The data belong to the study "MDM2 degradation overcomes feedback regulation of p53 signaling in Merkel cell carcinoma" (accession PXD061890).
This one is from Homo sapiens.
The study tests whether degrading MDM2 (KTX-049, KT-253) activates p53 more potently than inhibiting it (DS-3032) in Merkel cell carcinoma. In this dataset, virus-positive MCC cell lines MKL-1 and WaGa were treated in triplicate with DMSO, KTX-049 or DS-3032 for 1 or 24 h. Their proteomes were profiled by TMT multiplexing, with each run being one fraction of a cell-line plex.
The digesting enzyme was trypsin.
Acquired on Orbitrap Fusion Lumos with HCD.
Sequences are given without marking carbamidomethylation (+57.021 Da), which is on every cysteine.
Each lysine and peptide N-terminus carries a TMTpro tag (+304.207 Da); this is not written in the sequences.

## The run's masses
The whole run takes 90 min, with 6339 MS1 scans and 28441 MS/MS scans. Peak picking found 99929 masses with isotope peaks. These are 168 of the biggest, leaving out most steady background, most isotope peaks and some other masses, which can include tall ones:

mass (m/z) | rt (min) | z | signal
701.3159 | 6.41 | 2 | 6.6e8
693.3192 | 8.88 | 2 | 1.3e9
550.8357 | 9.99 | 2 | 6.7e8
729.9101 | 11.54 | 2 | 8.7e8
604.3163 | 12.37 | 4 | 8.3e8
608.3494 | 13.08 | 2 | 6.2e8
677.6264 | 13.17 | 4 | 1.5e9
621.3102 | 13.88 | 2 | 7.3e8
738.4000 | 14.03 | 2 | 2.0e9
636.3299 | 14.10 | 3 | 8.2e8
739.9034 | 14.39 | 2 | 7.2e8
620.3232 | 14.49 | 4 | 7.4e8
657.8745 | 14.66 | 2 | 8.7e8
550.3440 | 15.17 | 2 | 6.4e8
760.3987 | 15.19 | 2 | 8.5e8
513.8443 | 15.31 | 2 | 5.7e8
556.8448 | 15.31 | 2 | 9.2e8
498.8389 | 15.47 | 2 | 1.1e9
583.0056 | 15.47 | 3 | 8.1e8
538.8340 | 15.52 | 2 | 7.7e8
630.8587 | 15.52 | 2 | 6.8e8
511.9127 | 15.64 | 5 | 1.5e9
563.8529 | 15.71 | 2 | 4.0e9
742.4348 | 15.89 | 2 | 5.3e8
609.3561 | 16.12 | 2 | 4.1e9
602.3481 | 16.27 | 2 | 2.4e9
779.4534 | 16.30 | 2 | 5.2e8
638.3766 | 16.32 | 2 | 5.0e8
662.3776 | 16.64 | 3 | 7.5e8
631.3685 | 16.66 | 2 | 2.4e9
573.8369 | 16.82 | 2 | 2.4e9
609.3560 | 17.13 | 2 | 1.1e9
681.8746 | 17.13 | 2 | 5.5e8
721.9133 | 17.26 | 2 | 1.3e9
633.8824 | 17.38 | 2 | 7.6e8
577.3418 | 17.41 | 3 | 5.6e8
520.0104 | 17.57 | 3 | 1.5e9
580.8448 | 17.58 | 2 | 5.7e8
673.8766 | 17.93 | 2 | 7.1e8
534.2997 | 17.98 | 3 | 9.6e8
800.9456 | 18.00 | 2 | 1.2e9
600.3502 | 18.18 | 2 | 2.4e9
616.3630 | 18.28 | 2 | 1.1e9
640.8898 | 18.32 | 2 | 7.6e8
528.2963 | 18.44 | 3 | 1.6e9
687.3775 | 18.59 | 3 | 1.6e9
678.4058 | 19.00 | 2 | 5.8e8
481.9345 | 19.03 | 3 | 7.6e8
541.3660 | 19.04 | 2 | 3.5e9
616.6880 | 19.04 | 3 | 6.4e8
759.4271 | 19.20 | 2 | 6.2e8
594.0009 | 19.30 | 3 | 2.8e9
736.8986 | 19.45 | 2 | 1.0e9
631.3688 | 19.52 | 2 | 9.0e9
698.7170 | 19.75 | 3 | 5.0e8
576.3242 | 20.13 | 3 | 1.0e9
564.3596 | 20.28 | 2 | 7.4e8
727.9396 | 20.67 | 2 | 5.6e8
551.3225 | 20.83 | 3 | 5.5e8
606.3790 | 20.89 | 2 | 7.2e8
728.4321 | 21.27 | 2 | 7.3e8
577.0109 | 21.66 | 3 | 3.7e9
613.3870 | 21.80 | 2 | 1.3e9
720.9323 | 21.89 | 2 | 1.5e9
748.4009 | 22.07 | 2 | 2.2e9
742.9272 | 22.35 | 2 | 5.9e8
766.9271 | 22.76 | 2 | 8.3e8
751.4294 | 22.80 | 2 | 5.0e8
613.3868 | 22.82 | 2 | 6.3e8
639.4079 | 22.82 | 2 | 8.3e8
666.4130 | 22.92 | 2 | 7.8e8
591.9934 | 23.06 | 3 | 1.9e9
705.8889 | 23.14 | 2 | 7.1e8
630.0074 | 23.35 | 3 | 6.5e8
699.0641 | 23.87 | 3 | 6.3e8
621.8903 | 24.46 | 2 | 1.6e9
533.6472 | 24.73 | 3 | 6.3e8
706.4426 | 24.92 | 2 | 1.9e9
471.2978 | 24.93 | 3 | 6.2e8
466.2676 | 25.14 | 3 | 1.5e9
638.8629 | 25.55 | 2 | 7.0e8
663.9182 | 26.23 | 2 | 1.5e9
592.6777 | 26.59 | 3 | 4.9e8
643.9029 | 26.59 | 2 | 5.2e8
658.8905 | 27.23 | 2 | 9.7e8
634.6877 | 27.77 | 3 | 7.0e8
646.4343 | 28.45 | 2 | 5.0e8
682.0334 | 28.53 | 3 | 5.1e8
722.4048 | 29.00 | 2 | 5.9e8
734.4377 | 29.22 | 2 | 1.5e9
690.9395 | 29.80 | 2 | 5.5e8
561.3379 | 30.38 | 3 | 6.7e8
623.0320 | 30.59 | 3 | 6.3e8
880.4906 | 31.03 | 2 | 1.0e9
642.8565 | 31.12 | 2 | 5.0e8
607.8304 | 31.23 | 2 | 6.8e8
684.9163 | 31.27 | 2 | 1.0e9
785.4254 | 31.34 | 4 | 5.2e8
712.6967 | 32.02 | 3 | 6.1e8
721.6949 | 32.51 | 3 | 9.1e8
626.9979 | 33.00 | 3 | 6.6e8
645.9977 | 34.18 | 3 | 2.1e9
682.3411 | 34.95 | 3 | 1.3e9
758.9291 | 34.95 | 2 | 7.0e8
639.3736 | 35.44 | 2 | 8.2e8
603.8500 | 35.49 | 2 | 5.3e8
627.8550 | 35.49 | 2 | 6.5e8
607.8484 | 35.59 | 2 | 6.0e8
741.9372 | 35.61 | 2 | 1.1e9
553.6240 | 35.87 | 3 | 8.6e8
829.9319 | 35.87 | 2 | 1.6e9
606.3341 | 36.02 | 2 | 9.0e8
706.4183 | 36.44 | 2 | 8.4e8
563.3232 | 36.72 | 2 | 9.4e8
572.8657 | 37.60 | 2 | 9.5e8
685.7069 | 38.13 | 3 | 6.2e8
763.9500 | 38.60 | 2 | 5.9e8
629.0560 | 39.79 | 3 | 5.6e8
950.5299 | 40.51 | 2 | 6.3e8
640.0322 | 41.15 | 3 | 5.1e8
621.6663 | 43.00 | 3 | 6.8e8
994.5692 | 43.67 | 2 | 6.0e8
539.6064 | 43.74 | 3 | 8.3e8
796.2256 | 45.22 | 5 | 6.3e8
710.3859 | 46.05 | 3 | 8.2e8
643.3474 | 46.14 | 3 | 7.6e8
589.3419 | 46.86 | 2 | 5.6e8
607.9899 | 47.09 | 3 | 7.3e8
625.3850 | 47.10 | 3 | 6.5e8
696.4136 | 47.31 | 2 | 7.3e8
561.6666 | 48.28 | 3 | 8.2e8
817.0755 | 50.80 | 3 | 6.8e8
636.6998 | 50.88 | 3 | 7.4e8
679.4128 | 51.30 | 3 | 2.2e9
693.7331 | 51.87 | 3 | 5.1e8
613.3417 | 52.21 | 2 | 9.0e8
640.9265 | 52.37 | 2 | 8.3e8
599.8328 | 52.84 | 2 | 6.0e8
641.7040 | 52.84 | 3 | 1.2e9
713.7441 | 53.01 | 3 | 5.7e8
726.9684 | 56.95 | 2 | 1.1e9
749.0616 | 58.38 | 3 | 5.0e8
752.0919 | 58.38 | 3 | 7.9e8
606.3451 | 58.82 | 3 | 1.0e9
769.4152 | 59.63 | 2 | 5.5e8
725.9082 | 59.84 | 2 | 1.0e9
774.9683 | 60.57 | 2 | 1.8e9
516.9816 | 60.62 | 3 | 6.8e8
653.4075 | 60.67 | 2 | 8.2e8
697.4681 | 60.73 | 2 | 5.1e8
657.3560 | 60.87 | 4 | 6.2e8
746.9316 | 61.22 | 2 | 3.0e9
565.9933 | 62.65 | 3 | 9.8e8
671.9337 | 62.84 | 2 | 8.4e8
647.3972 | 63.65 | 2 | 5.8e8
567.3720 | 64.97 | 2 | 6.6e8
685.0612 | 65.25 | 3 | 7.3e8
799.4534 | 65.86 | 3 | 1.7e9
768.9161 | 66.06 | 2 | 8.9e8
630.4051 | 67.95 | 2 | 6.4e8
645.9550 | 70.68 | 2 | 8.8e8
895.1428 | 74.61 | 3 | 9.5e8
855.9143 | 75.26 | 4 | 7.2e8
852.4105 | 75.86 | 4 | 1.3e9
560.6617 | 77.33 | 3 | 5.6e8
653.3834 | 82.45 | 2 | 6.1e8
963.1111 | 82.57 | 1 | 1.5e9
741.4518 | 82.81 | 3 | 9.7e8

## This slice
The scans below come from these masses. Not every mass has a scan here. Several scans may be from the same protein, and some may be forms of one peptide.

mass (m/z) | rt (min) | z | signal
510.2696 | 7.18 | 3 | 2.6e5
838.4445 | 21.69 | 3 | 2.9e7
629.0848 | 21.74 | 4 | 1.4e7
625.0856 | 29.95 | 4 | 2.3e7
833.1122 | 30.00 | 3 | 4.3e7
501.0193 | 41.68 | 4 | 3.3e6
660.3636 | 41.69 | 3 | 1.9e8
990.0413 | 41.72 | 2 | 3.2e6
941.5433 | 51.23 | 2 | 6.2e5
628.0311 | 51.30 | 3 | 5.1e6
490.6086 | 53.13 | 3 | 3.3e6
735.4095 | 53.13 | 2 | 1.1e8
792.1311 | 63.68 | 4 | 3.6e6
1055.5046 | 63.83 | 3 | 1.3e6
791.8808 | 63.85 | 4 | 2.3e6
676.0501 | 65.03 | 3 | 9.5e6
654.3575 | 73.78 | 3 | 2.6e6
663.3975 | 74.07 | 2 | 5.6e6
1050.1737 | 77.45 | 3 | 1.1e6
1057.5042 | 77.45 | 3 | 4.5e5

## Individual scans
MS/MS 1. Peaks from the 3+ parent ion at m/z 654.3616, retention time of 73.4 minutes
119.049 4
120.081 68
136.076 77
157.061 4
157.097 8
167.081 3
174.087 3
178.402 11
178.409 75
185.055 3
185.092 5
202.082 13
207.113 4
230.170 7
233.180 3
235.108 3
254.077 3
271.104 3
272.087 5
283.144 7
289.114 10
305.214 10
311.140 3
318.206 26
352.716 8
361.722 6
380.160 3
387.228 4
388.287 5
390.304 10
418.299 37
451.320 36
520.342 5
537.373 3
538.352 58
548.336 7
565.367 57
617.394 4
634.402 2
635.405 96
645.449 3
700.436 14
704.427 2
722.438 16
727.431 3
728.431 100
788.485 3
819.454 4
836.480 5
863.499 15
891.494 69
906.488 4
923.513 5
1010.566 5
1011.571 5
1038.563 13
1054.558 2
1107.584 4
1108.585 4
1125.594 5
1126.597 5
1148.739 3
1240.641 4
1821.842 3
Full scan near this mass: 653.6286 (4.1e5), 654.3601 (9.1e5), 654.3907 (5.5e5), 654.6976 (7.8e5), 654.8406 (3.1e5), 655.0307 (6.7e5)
Possible sequences:
1. IFYYFSNSPSK: 0.99
Protein: Retinoblastoma-like protein 2 (RBL2, Q08999)
Annotation:
- y1, 451.320
- y2, 538.352
- y3, 635.405
- y3^2, 318.206
- y4, 722.438
- y4^2, 361.722
- y5, 836.480
- y6, 923.513
- b1, 418.299
- b2, 565.367
- b3, 728.431
- b4, 891.494
- b5, 1038.563
- b6, 1125.594
- y2-18, 520.342
- y3-18, 617.394
- y4-18, 704.427
- y4-18^2, 352.716
- y5-17, 819.454
- y6-17, 906.488
- b6-18, 1107.584
- a1, 390.304
- a2, 537.373
- a3, 700.436
- a4, 863.499
- a5, 1010.566
- int(SP-28), 157.097
- int(SP-18), 167.081
- int(SN-28), 174.087
- int(SP), 185.092
- int(SN), 202.082
- int(FS-28), 207.113
- int(FS), 235.108
- int(SNS-18), 271.104
- int(FY-28), 283.144
- int(SNS), 289.114
- int(FY), 311.140
- imm F, 120.081
- imm Y, 136.076
- tag ion, 305.214
- a5 M+1, 1011.571
- b6-18 M+1, 1108.585
- b6 M+1, 1126.597

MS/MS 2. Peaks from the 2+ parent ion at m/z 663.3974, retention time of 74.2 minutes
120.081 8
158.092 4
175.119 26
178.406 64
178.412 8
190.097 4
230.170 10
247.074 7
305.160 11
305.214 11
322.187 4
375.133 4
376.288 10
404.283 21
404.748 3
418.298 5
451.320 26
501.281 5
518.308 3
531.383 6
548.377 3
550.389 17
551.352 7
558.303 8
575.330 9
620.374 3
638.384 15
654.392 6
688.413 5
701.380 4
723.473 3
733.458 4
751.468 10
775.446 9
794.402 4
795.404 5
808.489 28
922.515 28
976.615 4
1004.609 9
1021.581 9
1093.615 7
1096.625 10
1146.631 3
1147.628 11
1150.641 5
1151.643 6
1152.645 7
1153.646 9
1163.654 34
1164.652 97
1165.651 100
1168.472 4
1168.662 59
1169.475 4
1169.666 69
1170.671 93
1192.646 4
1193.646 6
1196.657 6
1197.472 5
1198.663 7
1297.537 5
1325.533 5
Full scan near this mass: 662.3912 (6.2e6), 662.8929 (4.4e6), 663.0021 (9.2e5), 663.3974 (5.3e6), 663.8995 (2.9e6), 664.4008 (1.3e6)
Possible sequences:
1. VFSIGPVFR: 0.99
Protein: Aspartate--tRNA ligase, cytoplasmic (DARS1, P14868)
Annotation:
- y1, 175.119
- y2, 322.187
- y4, 518.308
- y5, 575.330
- y6, 688.413
- y7, 775.446
- y8, 922.515
- b1, 404.283
- b2, 551.352
- b3, 638.384
- b4, 751.468
- b5, 808.489
- b7, 1004.609
- y1-17, 158.092
- y2-17, 305.160
- y4-17, 501.281
- y5-17, 558.303
- b3-18, 620.374
- b4-18, 733.458
- a1, 376.288
- a4, 723.473
- a7, 976.615
- prec-18^2, 654.392
- imm F, 120.081
- tag ion, 305.214

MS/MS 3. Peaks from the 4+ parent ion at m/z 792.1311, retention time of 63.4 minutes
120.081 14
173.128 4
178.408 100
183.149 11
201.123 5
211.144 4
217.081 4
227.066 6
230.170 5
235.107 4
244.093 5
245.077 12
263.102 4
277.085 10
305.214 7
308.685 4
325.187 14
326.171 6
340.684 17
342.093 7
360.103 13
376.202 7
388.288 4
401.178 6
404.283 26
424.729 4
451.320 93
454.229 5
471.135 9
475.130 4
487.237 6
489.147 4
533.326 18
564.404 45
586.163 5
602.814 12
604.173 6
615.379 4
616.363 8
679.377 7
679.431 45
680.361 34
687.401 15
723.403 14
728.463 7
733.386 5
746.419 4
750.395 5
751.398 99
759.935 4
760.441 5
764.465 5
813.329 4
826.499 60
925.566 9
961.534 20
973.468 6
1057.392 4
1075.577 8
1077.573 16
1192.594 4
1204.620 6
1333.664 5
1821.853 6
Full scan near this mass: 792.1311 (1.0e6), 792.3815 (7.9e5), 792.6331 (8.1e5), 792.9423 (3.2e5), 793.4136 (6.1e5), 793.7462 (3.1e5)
Possible sequences:
1. VEM[Oxidation]APLNEEDDEDEDSTVFDIK as its M+1 isotope: 0.99
Protein: Membrane protein FAM174B (FAM174B, Q3ZCQ3)
Annotation:
- y1, 451.320
- y2, 564.404
- y3, 679.431
- y4, 826.499
- y5, 925.566
- b1, 404.283
- b2, 533.326
- b3, 680.361
- b4, 751.398
- b6, 961.534
- b7, 1075.577
- b8, 1204.620
- b9, 1333.664
- b3-64, 616.363
- b4-64, 687.401
- b4-18, 733.386
- a4, 723.403
- int(TV-28), 173.128
- int(PL-28), 183.149
- int(TV), 201.123
- int(PL), 211.144
- int(ED-28), 217.081
- int(ED-18), 227.066
- int(FD-28), 235.107
- int(NE), 244.093
- int(ED), 245.077
- int(FD), 263.102
- int(EM[Oxidation]), 277.085
- int(PLN), 325.187
- int(EDD-18), 342.093
- int(EDD), 360.103
- int(PLNE), 454.229
- int(DDED), 475.130
- int(EEDD), 489.147
- imm F, 120.081
- tag ion, 305.214

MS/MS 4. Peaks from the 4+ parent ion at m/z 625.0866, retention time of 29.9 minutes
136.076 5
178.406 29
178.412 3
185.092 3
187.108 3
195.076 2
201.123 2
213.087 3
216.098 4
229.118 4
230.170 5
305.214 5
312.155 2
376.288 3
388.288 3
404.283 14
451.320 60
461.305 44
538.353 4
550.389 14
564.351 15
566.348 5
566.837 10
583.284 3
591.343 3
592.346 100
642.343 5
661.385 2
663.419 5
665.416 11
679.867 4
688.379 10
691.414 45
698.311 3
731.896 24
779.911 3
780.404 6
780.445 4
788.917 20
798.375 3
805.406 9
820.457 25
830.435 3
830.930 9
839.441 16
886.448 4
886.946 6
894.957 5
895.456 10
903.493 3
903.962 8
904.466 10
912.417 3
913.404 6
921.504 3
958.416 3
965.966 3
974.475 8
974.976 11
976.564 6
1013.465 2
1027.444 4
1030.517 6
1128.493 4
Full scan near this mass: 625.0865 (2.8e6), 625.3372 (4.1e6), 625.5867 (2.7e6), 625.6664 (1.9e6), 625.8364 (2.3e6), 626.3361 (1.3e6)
Possible sequences:
1. VGMVETNSQDRPVDDVK: 0.99
Protein: Peptidyl-prolyl cis-trans isomerase-like 1 (PPIL1, Q9Y3C6)
Annotation:
- y1, 451.320
- y2, 550.389
- y3, 665.416
- y4, 780.445
- y6, 976.564
- y7^2, 566.837
- y9^2, 688.379
- y10^2, 731.896
- y11^2, 788.917
- y12^2, 839.441
- y13^2, 903.962
- b1, 404.283
- b2, 461.305
- b3, 592.346
- b4, 691.414
- b5, 820.457
- b6, 921.504
- b15^2, 974.475
- y9-17^2, 679.867
- y11-18^2, 779.911
- y11-17^2, 780.404
- y12-18^2, 830.435
- y12-17^2, 830.930
- y13-18^2, 894.957
- y13-17^2, 895.456
- b6-18, 903.493
- b15-17^2, 965.966
- a1, 376.288
- a3, 564.351
- a4, 663.419
- int(VE-28), 201.123
- int(TN), 216.098
- int(VE), 229.118
- int(PVD), 312.155
- tag ion, 305.214
- y13^2 M+1, 904.466
- b15^2 M+1, 974.976

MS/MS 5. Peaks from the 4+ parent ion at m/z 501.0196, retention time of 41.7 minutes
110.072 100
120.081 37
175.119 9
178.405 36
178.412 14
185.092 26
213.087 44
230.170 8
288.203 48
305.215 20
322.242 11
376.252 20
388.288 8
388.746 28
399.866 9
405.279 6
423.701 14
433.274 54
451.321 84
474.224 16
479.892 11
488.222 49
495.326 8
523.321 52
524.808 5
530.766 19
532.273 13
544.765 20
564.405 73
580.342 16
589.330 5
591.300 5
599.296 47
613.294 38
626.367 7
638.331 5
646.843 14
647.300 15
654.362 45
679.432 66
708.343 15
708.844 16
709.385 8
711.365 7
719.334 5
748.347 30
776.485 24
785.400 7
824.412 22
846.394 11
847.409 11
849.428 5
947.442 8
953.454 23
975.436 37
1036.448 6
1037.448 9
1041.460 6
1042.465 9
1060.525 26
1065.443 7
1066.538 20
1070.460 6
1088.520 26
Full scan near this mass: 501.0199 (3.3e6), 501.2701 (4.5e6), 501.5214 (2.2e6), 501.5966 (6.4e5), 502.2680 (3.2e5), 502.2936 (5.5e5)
Possible sequences: unknown

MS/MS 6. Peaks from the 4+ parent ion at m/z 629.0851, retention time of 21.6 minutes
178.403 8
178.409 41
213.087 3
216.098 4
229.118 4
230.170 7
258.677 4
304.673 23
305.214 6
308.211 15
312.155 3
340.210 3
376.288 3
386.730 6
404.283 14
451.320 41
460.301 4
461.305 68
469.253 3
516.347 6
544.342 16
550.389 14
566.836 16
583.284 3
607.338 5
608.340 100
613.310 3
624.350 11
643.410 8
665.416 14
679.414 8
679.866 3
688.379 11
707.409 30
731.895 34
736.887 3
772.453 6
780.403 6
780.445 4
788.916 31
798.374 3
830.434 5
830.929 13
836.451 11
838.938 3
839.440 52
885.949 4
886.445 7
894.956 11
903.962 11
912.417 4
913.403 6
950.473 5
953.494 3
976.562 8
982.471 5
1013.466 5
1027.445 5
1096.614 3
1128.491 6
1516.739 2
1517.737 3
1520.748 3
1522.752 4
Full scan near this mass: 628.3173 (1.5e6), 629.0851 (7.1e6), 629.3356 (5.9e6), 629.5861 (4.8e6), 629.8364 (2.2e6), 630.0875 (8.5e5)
Compared with scan 4, this peptide measures about 15.99 Da heavier. Shared peaks include scan 4's y4, y6, y7^2, y9^2, y10^2, y11^2, y12^2 and y13^2. Shifted by that mass, divided by the ion's charge: scan 4's b3 to 608.340, b4 to 707.409, b5 to 836.451, b15^2 to 982.471.
Possible sequences:
1. VGM[Oxidation]VETNSQDRPVDDVK: 0.99
Protein: Peptidyl-prolyl cis-trans isomerase-like 1 (PPIL1, Q9Y3C6)
Annotation:
- y1, 451.320
- y2, 550.389
- y3, 665.416
- y4, 780.445
- y6, 976.562
- y7^2, 566.836
- y8^2, 624.350
- y9^2, 688.379
- y10^2, 731.895
- y11^2, 788.916
- y12^2, 839.440
- y13^2, 903.962
- y14^2, 953.494
- b1, 404.283
- b2, 461.305
- b3, 608.340
- b4, 707.409
- b5, 836.451
- b15^2, 982.471
- y9-17^2, 679.866
- y11-17^2, 780.403
- y12-18^2, 830.434
- y12-17^2, 830.929
- y13-18^2, 894.956
- b3-64, 544.342
- b4-64, 643.410
- b5-64, 772.453
- a1, 376.288
- a4, 679.414
- int(TN), 216.098
- int(VE), 229.118
- int(PVD), 312.155
- tag ion, 305.214

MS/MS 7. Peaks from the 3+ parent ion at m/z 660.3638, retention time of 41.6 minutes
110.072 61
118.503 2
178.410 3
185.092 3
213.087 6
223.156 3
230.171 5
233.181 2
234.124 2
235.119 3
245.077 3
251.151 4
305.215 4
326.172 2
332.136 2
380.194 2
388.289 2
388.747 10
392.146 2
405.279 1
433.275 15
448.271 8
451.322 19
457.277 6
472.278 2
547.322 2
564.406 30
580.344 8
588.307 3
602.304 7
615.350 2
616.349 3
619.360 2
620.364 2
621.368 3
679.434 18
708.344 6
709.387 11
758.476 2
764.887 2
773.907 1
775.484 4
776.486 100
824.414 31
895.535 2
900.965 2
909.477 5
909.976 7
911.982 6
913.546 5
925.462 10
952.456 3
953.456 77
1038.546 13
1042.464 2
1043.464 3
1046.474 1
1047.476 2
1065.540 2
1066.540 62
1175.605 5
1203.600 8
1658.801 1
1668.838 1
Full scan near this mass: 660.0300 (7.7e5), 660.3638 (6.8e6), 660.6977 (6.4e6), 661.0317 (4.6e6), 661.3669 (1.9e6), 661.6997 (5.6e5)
Possible sequences:
1. QFEDELHPDLK: 0.99
Protein: Peptidyl-prolyl cis-trans isomerase-like 1 (PPIL1, Q9Y3C6)
Annotation:
- y1, 451.322
- y2, 564.406
- y3, 679.434
- y4, 776.486
- y4^2, 388.747
- y5, 913.546
- y5^2, 457.277
- y10^2, 773.907
- b1, 433.275
- b2, 580.344
- b3, 709.387
- b4, 824.414
- b5, 953.456
- b6, 1066.540
- b7, 1203.600
- b7^2, 602.304
- b9^2, 708.344
- b10^2, 764.887
- y4-18, 758.476
- y5-18, 895.535
- y5-18^2, 448.271
- a1, 405.279
- a5, 925.462
- a6, 1038.546
- a7, 1175.605
- int(PD-28), 185.092
- int(PD), 213.087
- int(LH-28), 223.156
- int(HP), 235.119
- int(ED), 245.077
- int(LH), 251.151
- int(PDL), 326.172
- int(ELH), 380.194
- int(FED), 392.146
- imm H, 110.072
- tag ion, 305.215

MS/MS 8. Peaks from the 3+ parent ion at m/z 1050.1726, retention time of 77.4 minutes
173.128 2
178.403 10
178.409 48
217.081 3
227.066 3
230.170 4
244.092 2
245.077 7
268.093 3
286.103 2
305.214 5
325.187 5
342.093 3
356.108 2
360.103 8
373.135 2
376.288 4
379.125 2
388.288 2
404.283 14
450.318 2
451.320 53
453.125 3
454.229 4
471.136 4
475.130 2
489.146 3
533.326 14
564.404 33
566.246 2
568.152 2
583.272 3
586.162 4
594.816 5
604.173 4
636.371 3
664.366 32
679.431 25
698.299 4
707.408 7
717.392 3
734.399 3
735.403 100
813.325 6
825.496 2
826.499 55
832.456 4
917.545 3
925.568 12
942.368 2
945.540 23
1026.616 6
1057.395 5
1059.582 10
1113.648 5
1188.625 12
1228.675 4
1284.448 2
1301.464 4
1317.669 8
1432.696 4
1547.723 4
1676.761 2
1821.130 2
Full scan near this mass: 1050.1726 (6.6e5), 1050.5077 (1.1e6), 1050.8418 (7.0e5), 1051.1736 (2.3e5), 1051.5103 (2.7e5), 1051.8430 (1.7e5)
Possible sequences:
1. VEMAPLNEEDDEDEDSTVFDIK: 0.99
Protein: Membrane protein FAM174B (FAM174B, Q3ZCQ3)
Annotation:
- y1, 451.320
- y2, 564.404
- y3, 679.431
- y4, 826.499
- y5, 925.568
- y6, 1026.616
- y7, 1113.648
- y8, 1228.675
- b1, 404.283
- b2, 533.326
- b3, 664.366
- b4, 735.403
- b5, 832.456
- b6, 945.540
- b7, 1059.582
- b8, 1188.625
- b9, 1317.669
- b10, 1432.696
- b11, 1547.723
- b12, 1676.761
- b4-18, 717.392
- a1, 376.288
- a3, 636.371
- a4, 707.408
- a6, 917.545
- int(ED-28), 217.081
- int(ED-18), 227.066
- int(NE), 244.092
- int(ED), 245.077
- int(PLN), 325.187
- int(EDD-18), 342.093
- int(EDD), 360.103
- int(NEE), 373.135
- int(PLNE), 454.229
- int(DDED), 475.130
- int(EEDD), 489.146
- int(PLNEE), 583.272
- int(PLNEED), 698.299
- tag ion, 305.214

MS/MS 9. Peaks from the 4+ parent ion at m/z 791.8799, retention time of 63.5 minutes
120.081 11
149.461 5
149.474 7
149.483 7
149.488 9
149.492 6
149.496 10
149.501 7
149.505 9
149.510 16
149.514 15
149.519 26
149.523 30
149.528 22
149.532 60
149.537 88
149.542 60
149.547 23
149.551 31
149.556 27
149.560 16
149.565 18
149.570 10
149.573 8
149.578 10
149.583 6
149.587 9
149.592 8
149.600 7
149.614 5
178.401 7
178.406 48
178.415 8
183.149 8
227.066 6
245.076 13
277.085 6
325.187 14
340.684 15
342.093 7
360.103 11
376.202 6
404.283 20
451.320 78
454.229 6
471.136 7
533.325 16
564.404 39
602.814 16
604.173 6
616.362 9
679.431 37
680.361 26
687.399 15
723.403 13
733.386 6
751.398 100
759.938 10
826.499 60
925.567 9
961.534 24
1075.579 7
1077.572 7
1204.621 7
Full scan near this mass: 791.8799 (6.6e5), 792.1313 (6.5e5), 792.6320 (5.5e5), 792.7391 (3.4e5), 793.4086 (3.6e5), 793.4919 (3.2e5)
Against scan 8, this peptide measures about 15.99 Da heavier. Recurring here: scan 8's b1, b2, y1, y2, y3, y4 and y5. Shifted by that mass: that scan's b3 to 680.361, b4 to 751.398, b6 to 961.534, b7 to 1075.579, b8 to 1204.621.
Possible sequences:
1. VEM[Oxidation]APLNEEDDEDEDSTVFDIK: 0.99
Protein: Membrane protein FAM174B (FAM174B, Q3ZCQ3)
Annotation:
- y1, 451.320
- y2, 564.404
- y3, 679.431
- y4, 826.499
- y5, 925.567
- b1, 404.283
- b2, 533.325
- b3, 680.361
- b4, 751.398
- b6, 961.534
- b7, 1075.579
- b8, 1204.621
- b3-64, 616.362
- b4-64, 687.399
- b4-18, 733.386
- a4, 723.403
- int(PLN), 325.187
- int(EDD-18), 342.093
- int(EDD), 360.103
- int(PLNE), 454.229
- imm F, 120.081

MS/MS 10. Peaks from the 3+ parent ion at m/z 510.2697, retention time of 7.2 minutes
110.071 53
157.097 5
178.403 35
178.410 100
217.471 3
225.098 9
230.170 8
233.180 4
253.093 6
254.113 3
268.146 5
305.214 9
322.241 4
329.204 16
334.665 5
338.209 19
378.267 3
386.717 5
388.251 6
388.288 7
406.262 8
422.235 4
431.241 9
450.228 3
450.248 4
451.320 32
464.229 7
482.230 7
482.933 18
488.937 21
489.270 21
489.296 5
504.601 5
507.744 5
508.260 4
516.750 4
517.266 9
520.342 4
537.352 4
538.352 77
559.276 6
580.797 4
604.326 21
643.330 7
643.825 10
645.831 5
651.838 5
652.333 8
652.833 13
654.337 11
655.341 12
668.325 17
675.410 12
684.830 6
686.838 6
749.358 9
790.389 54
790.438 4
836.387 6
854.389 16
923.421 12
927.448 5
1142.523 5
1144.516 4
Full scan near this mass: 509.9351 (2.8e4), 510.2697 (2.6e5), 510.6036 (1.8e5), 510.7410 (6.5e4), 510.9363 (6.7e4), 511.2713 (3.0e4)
Possible sequences:
1. TM[Oxidation]DADHSK: 0.99
Protein: Mediator of RNA polymerase II transcription subunit 24 (MED24, O75448)
Annotation:
- y1, 451.320
- y2, 538.352
- y3, 675.410
- y3^2, 338.209
- y4, 790.438
- y5^2, 431.241
- b1, 406.262
- b3, 668.325
- b5, 854.389
- y2-18, 520.342
- y3-18^2, 329.204
- y4-18^2, 386.717
- y5-18^2, 422.235
- b2-64, 489.296
- b3-64, 604.326
- b5-64, 790.389
- b6-64, 927.448
- a1, 378.267
- prec-64^3, 488.937
- imm H, 110.071
- tag ion, 305.214
- prec-64^3 M+1, 489.270

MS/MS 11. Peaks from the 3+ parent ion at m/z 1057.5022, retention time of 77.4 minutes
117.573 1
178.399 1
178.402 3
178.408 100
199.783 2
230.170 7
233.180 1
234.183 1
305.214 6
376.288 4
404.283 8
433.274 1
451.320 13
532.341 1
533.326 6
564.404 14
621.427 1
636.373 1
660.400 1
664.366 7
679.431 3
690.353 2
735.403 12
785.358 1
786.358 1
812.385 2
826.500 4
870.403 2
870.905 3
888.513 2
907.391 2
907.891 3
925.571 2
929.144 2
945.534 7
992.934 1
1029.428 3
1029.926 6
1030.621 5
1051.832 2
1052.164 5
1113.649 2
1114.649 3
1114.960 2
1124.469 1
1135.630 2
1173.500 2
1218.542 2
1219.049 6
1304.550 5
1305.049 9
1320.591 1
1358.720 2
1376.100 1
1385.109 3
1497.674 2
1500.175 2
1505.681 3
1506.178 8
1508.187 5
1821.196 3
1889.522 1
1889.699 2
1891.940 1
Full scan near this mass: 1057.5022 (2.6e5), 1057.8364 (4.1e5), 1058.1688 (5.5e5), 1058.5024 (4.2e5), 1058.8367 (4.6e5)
Compared with scan 8, the neutral mass is about 21.99 Da heavier. The peaks in common include that scan's b4, b6, y1, y2, y3, y4, y5 and y7.
Possible sequences:
1. VEMAPLNEEDDEDEDSTVFDIK with a sodium ion in place of a proton (+21.982 Da) (unlocalised): 0.90
Protein: Membrane protein FAM174B (FAM174B, Q3ZCQ3)
Annotation:
- y1, 451.320
- y2, 564.404
- y3, 679.431
- y4, 826.500
- y5, 925.571
- y7, 1113.649
- y9^2, 690.353
- y11^2, 812.385
- y18^2, 1218.542
- b1, 404.283
- b2, 533.326
- b3, 664.366
- b4, 735.403
- b6, 945.534
- a1, 376.288
- a3, 636.373
- prec-17^3, 1051.832
- tag ion, 305.214
- prec-17^3 M+1, 1052.164
- y7 M+1, 1114.649

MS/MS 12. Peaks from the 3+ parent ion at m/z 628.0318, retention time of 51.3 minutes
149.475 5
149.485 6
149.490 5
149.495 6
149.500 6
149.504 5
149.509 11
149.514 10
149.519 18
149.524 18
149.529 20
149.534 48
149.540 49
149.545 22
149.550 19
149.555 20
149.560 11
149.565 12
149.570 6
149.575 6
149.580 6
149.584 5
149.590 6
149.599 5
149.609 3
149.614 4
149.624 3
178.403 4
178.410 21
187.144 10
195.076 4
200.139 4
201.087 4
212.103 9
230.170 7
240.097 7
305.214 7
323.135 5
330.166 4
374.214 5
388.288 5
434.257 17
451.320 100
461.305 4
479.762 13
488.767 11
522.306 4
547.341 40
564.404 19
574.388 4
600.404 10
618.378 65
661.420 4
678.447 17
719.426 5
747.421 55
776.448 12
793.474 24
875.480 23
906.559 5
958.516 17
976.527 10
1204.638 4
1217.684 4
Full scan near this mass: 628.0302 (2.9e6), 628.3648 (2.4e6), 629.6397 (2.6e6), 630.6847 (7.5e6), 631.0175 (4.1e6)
Possible sequences:
1. ELAEQTLN[Deamidated]NIK: 0.99
Protein: ATP-dependent RNA helicase DDX1 (DDX1, Q92499)
Annotation:
- y1, 451.320
- y2, 564.404
- y3, 678.447
- y4, 793.474
- y5, 906.559
- b1, 434.257
- b2, 547.341
- b3, 618.378
- b4, 747.421
- b5, 875.480
- b6, 976.527
- b8, 1204.638
- y3-17, 661.420
- y4-17, 776.448
- b6-18, 958.516
- a4, 719.426
- int(AE), 201.087
- int(TLN[Deamidated]), 330.166
- tag ion, 305.214

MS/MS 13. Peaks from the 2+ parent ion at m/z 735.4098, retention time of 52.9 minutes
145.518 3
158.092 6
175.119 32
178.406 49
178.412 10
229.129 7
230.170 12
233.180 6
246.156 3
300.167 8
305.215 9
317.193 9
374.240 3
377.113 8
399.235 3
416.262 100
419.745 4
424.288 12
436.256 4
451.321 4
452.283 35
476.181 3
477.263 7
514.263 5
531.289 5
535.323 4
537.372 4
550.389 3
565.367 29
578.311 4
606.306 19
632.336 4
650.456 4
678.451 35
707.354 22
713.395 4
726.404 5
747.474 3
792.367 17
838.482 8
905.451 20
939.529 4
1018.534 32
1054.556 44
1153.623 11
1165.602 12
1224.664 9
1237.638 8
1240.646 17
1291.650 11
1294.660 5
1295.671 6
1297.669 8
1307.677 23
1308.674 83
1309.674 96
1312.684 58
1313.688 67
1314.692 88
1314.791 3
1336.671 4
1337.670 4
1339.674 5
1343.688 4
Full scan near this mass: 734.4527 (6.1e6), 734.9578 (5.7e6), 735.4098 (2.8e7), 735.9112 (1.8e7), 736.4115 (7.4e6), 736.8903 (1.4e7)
Possible sequences:
1. FLICTDVAAR: 0.99
Protein: ATP-dependent RNA helicase DDX1 (DDX1, Q92499)
Annotation:
- y1, 175.119
- y2, 246.156
- y3, 317.193
- y4, 416.262
- y5, 531.289
- y6, 632.336
- y7, 792.367
- y8, 905.451
- y9, 1018.534
- b1, 452.283
- b2, 565.367
- b3, 678.451
- b4, 838.482
- b5, 939.529
- b6, 1054.556
- b7, 1153.623
- b8, 1224.664
- y1-17, 158.092
- y2-17, 229.129
- y3-17, 300.167
- y4-17, 399.235
- y5-17, 514.263
- a1, 424.288
- a2, 537.372
- a3, 650.456
- prec-18^2, 726.404
- int(CTD), 377.113
- int(CTDV), 476.181
- tag ion, 305.215

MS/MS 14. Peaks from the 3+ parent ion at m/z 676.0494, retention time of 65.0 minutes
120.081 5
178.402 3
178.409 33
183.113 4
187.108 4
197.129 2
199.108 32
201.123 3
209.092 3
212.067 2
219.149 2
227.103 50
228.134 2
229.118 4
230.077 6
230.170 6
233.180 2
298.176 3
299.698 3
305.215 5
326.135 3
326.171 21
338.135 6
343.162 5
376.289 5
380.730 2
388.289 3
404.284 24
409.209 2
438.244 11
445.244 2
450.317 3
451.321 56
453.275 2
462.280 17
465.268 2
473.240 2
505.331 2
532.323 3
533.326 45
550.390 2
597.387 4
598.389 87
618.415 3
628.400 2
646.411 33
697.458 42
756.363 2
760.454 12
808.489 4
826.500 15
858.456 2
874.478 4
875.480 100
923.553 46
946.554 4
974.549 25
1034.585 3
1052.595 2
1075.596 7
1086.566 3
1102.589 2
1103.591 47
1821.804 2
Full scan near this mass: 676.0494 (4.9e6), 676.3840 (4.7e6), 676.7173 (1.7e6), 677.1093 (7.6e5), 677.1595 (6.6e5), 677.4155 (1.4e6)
Possible sequences:
1. VEINDVEPEVFK: 0.99
Protein: Speckle-type POZ protein (SPOP, O43791)
Annotation:
- y1, 451.321
- y2, 598.389
- y2^2, 299.698
- y3, 697.458
- y4, 826.500
- y5, 923.553
- y5^2, 462.280
- y6, 1052.595
- b1, 404.284
- b2, 533.326
- b3, 646.411
- b4, 760.454
- b5, 875.480
- b6, 974.549
- b7, 1103.591
- y4-18, 808.489
- y5-18^2, 453.275
- y6-18, 1034.585
- b3-18, 628.400
- b5-17, 858.456
- b7-17, 1086.566
- a1, 376.289
- a2, 505.331
- a3, 618.415
- a6, 946.554
- a7, 1075.596
- int(EP-28), 199.108
- int(VE-28), 201.123
- int(EP-18), 209.092
- int(EP), 227.103
- int(IN), 228.134
- int(VE), 229.118
- int(ND), 230.077
- int(VEP), 326.171
- int(IND), 343.162
- int(PEVF), 473.240
- imm F, 120.081
- tag ion, 305.215

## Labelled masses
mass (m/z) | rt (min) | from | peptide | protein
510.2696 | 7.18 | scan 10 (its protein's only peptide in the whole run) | TM[Oxidation]DADHSK | MED24 (rests on one peptide)
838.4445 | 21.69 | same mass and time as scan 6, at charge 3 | VGM[Oxidation]VETNSQDRPVDDVK | PPIL1
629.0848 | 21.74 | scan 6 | VGM[Oxidation]VETNSQDRPVDDVK | PPIL1
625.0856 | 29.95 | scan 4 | VGMVETNSQDRPVDDVK | PPIL1
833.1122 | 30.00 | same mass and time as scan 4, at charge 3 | VGMVETNSQDRPVDDVK | PPIL1
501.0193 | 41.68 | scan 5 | unknown | -
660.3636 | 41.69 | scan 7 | QFEDELHPDLK | PPIL1
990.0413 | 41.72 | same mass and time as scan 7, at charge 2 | QFEDELHPDLK | PPIL1
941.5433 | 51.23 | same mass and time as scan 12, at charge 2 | ELAEQTLN[Deamidated]NIK | DDX1
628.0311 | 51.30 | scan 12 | ELAEQTLN[Deamidated]NIK | DDX1
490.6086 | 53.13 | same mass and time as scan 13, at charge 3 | FLICTDVAAR | DDX1
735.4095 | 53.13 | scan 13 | FLICTDVAAR | DDX1
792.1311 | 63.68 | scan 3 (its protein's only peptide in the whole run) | VEM[Oxidation]APLNEEDDEDEDSTVFDIK as its M+1 isotope | FAM174B (rests on one peptide)
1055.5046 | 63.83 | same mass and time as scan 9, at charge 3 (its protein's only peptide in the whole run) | VEM[Oxidation]APLNEEDDEDEDSTVFDIK | FAM174B (rests on one peptide)
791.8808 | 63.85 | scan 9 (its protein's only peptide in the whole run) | VEM[Oxidation]APLNEEDDEDEDSTVFDIK | FAM174B (rests on one peptide)
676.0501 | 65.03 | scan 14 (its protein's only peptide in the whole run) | VEINDVEPEVFK | SPOP (rests on one peptide)
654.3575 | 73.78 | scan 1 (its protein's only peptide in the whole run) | IFYYFSNSPSK | RBL2 (rests on one peptide)
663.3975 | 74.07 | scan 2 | VFSIGPVFR | DARS1
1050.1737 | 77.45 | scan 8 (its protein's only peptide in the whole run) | VEMAPLNEEDDEDEDSTVFDIK | FAM174B (rests on one peptide)
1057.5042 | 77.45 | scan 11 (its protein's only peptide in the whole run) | VEMAPLNEEDDEDEDSTVFDIK plus a sodium ion in place of a proton (+21.982 Da), site not determined | FAM174B (rests on one peptide)

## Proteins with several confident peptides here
- Scans 4, 6 and 7: 2 peptides of Peptidyl-prolyl cis-trans isomerase-like 1 (PPIL1, Q9Y3C6). These scans cover residues 81-91 and 142-158 of its 166 residues.
- Scans 12 and 13: 2 peptides of ATP-dependent RNA helicase DDX1 (DDX1, Q92499). These scans cover residues 297-307 and 568-577 of its 740 residues.